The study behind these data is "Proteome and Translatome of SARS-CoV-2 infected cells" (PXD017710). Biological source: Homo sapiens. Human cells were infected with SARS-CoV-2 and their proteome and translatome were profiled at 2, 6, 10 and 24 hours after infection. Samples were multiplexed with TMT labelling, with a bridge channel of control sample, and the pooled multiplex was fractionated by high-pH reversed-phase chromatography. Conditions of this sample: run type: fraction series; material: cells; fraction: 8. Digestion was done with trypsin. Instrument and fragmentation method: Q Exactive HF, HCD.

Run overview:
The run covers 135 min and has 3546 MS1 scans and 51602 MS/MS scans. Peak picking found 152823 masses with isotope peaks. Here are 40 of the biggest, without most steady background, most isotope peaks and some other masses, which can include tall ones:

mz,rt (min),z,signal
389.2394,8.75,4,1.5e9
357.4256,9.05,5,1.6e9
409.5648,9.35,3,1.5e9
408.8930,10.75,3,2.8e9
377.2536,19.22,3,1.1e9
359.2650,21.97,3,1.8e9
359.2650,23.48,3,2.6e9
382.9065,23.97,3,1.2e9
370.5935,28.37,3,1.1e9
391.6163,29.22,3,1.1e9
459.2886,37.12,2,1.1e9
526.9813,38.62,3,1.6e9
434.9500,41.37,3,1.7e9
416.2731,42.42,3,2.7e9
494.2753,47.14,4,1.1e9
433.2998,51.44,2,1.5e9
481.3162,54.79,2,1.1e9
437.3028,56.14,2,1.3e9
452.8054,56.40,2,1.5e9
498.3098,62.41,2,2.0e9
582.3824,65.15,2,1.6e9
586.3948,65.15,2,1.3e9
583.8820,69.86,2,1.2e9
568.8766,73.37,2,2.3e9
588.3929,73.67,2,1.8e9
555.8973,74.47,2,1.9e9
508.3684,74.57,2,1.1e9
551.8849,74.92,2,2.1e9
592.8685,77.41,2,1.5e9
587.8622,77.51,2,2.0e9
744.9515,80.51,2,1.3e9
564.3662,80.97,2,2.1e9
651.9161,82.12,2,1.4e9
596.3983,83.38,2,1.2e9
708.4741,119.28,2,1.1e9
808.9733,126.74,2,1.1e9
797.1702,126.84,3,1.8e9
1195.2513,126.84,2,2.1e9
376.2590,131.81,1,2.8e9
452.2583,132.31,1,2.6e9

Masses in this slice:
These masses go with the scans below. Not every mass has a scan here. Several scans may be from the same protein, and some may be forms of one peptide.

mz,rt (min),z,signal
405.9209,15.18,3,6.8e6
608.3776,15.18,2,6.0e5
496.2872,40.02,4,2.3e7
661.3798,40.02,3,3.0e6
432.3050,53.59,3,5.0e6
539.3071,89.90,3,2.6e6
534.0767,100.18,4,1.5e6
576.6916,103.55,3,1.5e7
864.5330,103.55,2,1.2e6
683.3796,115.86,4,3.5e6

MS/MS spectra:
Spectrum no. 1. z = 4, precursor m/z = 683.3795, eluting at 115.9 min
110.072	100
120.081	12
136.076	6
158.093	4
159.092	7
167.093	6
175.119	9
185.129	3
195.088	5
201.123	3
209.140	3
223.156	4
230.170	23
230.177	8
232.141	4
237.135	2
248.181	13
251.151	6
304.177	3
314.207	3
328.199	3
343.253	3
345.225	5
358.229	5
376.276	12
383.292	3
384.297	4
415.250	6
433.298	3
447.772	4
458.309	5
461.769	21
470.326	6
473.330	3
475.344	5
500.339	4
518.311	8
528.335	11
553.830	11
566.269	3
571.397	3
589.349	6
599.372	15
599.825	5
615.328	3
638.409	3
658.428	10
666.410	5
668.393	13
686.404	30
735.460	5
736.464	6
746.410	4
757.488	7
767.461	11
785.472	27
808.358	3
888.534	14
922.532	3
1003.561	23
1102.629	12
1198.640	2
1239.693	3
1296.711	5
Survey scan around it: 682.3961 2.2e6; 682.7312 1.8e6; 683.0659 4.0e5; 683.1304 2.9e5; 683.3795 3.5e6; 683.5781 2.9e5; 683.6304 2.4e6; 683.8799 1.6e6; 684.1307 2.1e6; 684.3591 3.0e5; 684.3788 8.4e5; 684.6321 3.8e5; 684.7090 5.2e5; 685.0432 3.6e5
Ions assigned: 110.07 = H immonium; 686.40 = b5; 785.47 = b6; 1003.56 = y9; 230.17 = cleaved tag; 461.77 = b7^2; 599.37 = b4; 888.53 = y8; 668.39 = b5-H2O; 1102.63 = y10; 767.46 = b6-H2O; 553.83 = b9^2; 528.34 = b3; 658.43 = y6; 175.12 = y1; 518.31 = b8^2; 757.49 = y7; 415.25 = b2; 251.15 = int. HL; 167.09 = int. GH-CO; 589.35 = b10^2; 458.31 = y4; 1296.71 = y12; 195.09 = int. GH; 345.23 = y3; 358.23 = b1; 223.16 = int. HL-CO; 746.41 = b13^2; 232.14 = y2; 158.09 = y1-NH3; 500.34 = a3; 314.21 = int. SLL; 209.14 = int. VH-CO; 185.13 = int. IA; 922.53 = b7; 201.12 = int. SL; 1239.69 = y11; 328.20 = y3-NH3; 571.40 = y5; 237.14 = int. VH
Best hit: (tmt)-QGIASVHLAAQEGHVDMVSLLLGR (0.99)
Protein: Ankyrin-3 (ANK3, Q12955)

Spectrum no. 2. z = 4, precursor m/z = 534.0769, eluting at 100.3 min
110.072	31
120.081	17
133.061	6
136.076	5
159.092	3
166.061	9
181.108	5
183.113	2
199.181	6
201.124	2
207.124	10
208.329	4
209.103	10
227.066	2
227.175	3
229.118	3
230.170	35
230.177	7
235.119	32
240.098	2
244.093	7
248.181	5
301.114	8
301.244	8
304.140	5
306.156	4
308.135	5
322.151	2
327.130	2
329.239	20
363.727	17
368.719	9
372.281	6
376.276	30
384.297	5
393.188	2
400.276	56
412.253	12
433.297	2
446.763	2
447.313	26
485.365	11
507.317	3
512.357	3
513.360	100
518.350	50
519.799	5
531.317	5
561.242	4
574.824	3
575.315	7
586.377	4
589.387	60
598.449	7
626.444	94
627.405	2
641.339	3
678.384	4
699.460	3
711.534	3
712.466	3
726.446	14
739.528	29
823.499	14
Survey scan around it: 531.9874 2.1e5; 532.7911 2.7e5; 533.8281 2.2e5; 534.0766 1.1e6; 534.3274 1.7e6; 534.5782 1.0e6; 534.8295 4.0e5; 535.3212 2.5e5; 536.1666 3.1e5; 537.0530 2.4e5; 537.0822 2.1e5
Ions assigned: 513.36 = b3; 626.44 = b4; 589.39 = y4; 400.28 = b2; 518.35 = y3; 230.17 = cleaved tag; 235.12 = int. PH; 110.07 = H immonium; 376.28 = y1; 739.53 = b5; 447.31 = y2; 329.24 = b1; 363.73 = y5^2; 823.50 = y6; 726.45 = y5; 412.25 = y6^2; 485.37 = a3; 209.10 = int. HA; 207.12 = int. PH-CO; 301.24 = a1; 301.11 = int. DQG; 575.32 = y10-NH3^2; 598.45 = a4; 244.09 = int. DQ; 372.28 = a2; 199.18 = int. LL-CO; 519.80 = y9^2; 181.11 = int. HA-CO; 304.14 = int. SPH-H2O; 306.16 = int. PHA; 229.12 = int. LD; 711.53 = a5; 574.82 = y10-H2O^2; 227.18 = int. LL; 641.34 = y11^2; 393.19 = int. ASPH; 322.15 = int. SPH; 446.76 = y7-H2O^2; 201.12 = int. LD-CO
Best hit: (tmt)-VALLLLDQGASPHAAAK(tmt) (0.99)
Protein: Ankyrin-3 (ANK3, Q12955)

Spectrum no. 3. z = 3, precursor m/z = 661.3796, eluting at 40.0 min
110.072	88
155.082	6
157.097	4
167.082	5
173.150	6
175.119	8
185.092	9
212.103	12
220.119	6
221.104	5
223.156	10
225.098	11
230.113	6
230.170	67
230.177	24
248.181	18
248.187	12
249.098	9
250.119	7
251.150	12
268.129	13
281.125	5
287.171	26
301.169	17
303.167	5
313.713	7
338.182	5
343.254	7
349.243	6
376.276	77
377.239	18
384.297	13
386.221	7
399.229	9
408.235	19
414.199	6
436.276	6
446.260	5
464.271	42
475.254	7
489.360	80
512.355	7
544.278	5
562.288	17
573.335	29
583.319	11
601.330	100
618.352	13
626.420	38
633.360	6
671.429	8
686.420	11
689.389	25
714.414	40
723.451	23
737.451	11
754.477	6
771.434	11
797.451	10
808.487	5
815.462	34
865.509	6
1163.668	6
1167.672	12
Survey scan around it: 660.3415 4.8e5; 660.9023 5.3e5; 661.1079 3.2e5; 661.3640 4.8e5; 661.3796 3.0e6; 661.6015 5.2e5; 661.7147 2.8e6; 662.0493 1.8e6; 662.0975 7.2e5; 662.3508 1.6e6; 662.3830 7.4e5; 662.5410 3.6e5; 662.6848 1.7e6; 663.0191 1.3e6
Ions assigned: 601.33 = b3; 110.07 = H immonium; 489.36 = y2; 376.28 = y1; 230.17 = cleaved tag; 464.27 = b2; 714.41 = b4; 626.42 = y3; 815.46 = b5; 573.34 = a3; 408.24 = b5^2; 377.24 = b1; 301.17 = b3^2; 251.15 = int. HI; 1167.67 = y8; 212.10 = int. TQ-H2O; 686.42 = a4; 225.10 = int. SH; 737.45 = y4-NH3; 583.32 = b3-H2O; 797.45 = b5-H2O; 223.16 = int. HI-CO; 185.09 = int. PS; 399.23 = b5-H2O^2; 313.71 = y3^2; 349.24 = a1; 754.48 = y4; 436.28 = a2; 865.51 = y5-NH3; 414.20 = int. PSTQ; 230.11 = int. TQ; 167.08 = int. PS-H2O; 446.26 = b2-H2O; 338.18 = int. SHI; 157.10 = int. PS-CO
Best hit: (tmt)-FSHITPSTQQHLK(tmt) (0.99)
Protein: Bax inhibitor 1 (TMBIM6, P55061)

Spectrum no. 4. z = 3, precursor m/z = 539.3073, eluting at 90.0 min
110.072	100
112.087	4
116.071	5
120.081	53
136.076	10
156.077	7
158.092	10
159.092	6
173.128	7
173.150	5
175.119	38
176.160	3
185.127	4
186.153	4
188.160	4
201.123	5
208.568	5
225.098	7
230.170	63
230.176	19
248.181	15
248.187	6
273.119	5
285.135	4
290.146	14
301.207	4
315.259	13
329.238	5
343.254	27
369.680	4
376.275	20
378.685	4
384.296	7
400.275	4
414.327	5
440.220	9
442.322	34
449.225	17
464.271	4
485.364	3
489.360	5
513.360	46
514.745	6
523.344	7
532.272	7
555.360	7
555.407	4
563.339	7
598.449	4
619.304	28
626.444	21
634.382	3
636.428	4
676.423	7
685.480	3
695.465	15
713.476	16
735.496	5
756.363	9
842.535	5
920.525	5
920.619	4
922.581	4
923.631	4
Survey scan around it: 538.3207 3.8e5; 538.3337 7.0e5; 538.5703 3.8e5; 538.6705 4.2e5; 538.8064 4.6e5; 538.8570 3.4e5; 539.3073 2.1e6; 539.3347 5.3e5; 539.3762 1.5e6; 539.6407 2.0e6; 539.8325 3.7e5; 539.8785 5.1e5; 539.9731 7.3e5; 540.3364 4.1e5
Ions assigned: 110.07 = H immonium; 230.17 = cleaved tag; 120.08 = F immonium; 513.36 = b3; 175.12 = y1; 442.32 = b2; 619.30 = y5; 343.25 = b1; 626.44 = b4; 713.48 = b5; 695.47 = b5-H2O; 290.15 = y2; 315.26 = a1; 158.09 = y1-NH3; 756.36 = y6; 532.27 = y4; 225.10 = int. HS; 173.13 = int. LS-CO; 842.54 = b6-H2O; 273.12 = y2-NH3; 414.33 = a2; 201.12 = int. LS; 369.68 = y6-H2O^2; 285.14 = int. FH; 185.13 = int. AL; 112.09 = R-NH3 immonium; 378.69 = y6^2; 598.45 = a4; 485.36 = a3; 685.48 = a5
Best hit: (tmt)-LVALSFHSLEDR (0.99)
Protein: 12S rRNA N(4)-cytidine methyltransferase METTL15 (METTL15, A6NJ78)

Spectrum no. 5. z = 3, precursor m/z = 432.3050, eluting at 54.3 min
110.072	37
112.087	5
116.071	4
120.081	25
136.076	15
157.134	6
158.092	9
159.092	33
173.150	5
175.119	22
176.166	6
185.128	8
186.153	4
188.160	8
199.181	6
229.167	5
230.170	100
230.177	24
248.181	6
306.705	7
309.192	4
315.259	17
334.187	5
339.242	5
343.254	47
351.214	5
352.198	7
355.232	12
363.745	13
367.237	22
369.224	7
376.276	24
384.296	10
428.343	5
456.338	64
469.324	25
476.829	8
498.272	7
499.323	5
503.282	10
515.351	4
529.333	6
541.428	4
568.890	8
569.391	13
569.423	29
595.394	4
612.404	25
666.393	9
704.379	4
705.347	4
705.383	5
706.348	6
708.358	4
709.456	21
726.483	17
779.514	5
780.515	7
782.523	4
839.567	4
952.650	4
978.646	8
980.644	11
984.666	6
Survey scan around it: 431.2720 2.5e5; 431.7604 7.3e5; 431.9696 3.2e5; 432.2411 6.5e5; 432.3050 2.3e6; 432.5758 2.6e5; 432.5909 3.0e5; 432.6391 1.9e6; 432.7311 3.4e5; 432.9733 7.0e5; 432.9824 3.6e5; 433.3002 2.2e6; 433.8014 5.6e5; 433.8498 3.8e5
Ions assigned: 230.17 = cleaved tag; 456.34 = b2; 343.25 = b1; 569.42 = b3; 612.40 = y3-NH3; 376.28 = y1; 709.46 = y4-NH3; 726.48 = y4; 315.26 = a1; 363.75 = y4^2; 355.23 = y4-NH3^2; 476.83 = y6^2; 306.71 = y3-NH3^2; 351.21 = int. PPR; 428.34 = a2; 112.09 = R-NH3 immonium; 952.65 = y6; 515.35 = y2-NH3; 839.57 = y5; 541.43 = a3
Best hit: (tmt)-IIIPPRK(tmt) (0.85); something unlisted (0.15)
Protein: Ankyrin-3 (ANK3, Q12955) (or a close relative)

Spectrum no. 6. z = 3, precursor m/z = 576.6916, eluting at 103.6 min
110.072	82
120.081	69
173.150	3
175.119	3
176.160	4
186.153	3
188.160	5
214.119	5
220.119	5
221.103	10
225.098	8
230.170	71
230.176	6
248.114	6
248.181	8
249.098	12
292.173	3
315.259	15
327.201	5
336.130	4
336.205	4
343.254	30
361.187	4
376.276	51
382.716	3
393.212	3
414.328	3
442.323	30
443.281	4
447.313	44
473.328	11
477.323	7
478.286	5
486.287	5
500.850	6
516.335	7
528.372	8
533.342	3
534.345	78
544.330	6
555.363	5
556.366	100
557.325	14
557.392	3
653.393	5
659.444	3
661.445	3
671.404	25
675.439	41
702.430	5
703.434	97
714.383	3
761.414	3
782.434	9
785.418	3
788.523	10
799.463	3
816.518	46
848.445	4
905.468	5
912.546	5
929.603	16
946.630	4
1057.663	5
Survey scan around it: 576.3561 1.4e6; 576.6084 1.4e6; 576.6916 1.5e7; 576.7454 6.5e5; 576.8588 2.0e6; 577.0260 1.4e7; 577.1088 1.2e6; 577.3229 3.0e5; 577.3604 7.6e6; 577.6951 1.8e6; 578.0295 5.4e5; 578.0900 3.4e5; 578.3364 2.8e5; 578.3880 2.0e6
Ions assigned: 556.37 = b3; 703.43 = b4; 110.07 = H immonium; 534.35 = y3; 230.17 = cleaved tag; 120.08 = F immonium; 376.28 = y1; 816.52 = b5; 447.31 = y2; 675.44 = a4; 343.25 = b1; 442.32 = b2; 671.40 = y4; 929.60 = b6; 315.26 = a1; 788.52 = a5; 782.43 = y5-NH3; 225.10 = int. HS; 528.37 = a3; 516.34 = y3-H2O; 653.39 = y4-H2O; 327.20 = y4-H2O^2; 214.12 = int. VN; 1057.66 = b7; 912.55 = y6; 336.21 = y4^2; 361.19 = int. VNF; 799.46 = y5; 414.33 = a2
Best hit: (tmt)-IVNFLLQHSAK(tmt) (0.99)
Protein: Ankyrin-3 (ANK3, Q12955)

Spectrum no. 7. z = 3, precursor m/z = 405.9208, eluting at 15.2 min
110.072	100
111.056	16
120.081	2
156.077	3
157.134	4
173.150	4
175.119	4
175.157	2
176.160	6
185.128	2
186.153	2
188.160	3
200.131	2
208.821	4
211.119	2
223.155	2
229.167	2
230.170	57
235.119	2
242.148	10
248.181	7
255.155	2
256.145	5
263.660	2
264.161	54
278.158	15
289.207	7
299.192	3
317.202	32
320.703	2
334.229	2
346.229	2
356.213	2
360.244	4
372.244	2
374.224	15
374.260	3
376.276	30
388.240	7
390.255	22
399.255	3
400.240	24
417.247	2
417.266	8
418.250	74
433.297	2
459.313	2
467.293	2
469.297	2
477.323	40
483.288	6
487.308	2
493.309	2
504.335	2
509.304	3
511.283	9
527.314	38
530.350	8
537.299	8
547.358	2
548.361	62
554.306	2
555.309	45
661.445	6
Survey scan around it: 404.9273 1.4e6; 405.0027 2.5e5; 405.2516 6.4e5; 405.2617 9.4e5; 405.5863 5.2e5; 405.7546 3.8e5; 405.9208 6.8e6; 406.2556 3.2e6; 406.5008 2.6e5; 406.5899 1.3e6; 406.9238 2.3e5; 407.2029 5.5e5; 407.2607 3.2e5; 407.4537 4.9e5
Ions assigned: 110.07 = H immonium; 418.25 = b2; 548.36 = y3; 230.17 = cleaved tag; 555.31 = b3; 477.32 = y2; 527.31 = a3; 317.20 = b1; 376.28 = y1; 390.26 = a2; 278.16 = b3^2; 530.35 = y3-H2O; 537.30 = b3-H2O; 289.21 = a1; 661.45 = y4; 157.13 = int. IA-CO; 185.13 = int. IA; 459.31 = y2-H2O
Best hit: (tmt)-STHIATK(tmt) (0.99)
Protein: 12S rRNA N(4)-cytidine methyltransferase METTL15 (METTL15, A6NJ78)

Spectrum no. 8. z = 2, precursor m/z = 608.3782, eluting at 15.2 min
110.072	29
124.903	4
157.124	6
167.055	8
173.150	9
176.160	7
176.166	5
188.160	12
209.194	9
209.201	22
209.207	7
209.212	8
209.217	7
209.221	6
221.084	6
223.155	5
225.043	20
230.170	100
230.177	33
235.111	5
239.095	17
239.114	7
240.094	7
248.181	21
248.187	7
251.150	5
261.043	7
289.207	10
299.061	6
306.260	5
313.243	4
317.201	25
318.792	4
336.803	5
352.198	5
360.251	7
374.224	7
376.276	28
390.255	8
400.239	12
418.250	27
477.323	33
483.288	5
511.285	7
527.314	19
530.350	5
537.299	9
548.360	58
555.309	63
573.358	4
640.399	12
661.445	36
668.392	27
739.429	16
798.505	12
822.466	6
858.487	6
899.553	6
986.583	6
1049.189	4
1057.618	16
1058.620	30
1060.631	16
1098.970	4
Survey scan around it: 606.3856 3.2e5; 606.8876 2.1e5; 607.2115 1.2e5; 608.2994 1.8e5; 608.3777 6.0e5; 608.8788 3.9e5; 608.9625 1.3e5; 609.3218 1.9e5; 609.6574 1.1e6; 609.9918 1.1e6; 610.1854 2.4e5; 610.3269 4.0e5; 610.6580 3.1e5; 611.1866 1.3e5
Same neutral mass as scan 7, at another charge and at about the same time. Recurring here: scan 7's b1, b2, b3, y1, y2, y3 and y4.
Ions assigned: 230.17 = cleaved tag; 555.31 = b3; 548.36 = y3; 661.45 = y4; 477.32 = y2; 110.07 = H immonium; 376.28 = y1; 418.25 = b2; 668.39 = b4; 317.20 = b1; 527.31 = a3; 739.43 = b5; 640.40 = a4; 400.24 = b2-H2O; 798.51 = y5; 289.21 = a1; 537.30 = b3-H2O; 390.26 = a2; 239.11 = int. TH; 899.55 = y6; 822.47 = b6-H2O; 223.16 = int. HI-CO; 352.20 = int. THI; 530.35 = y3-H2O; 251.15 = int. HI
Best hit: (tmt)-STHIATK(tmt) (0.99)
Protein: 12S rRNA N(4)-cytidine methyltransferase METTL15 (METTL15, A6NJ78)

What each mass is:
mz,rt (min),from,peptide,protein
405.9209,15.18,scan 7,(tmt)-STHIATK(tmt),METTL15
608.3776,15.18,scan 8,(tmt)-STHIATK(tmt),METTL15
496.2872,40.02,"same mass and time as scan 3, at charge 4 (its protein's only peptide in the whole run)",(tmt)-FSHITPSTQQHLK(tmt),TMBIM6 (rests on one peptide)
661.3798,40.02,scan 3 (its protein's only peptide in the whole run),(tmt)-FSHITPSTQQHLK(tmt),TMBIM6 (rests on one peptide)
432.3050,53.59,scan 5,(tmt)-IIIPPRK(tmt),ANK3 (or a close relative)
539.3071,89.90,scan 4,(tmt)-LVALSFHSLEDR,METTL15
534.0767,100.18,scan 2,(tmt)-VALLLLDQGASPHAAAK(tmt),ANK3
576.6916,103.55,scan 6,(tmt)-IVNFLLQHSAK(tmt),ANK3
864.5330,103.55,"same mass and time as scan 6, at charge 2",(tmt)-IVNFLLQHSAK(tmt),ANK3
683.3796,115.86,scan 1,(tmt)-QGIASVHLAAQEGHVDMVSLLLGR,ANK3

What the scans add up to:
- Scans 1, 2, 5 and 6: 4 peptides of Ankyrin-3 (ANK3, Q12955). These scans cover residues 613-629, 663-686, 745-755 and 1007-1013 of its 4377 residues. 1 of the peptides could also come from a close relative.
- Scans 4, 7 and 8: 2 peptides of 12S rRNA N(4)-cytidine methyltransferase METTL15 (METTL15, A6NJ78). These scans cover residues 277-283 and 316-327 of its 407 residues.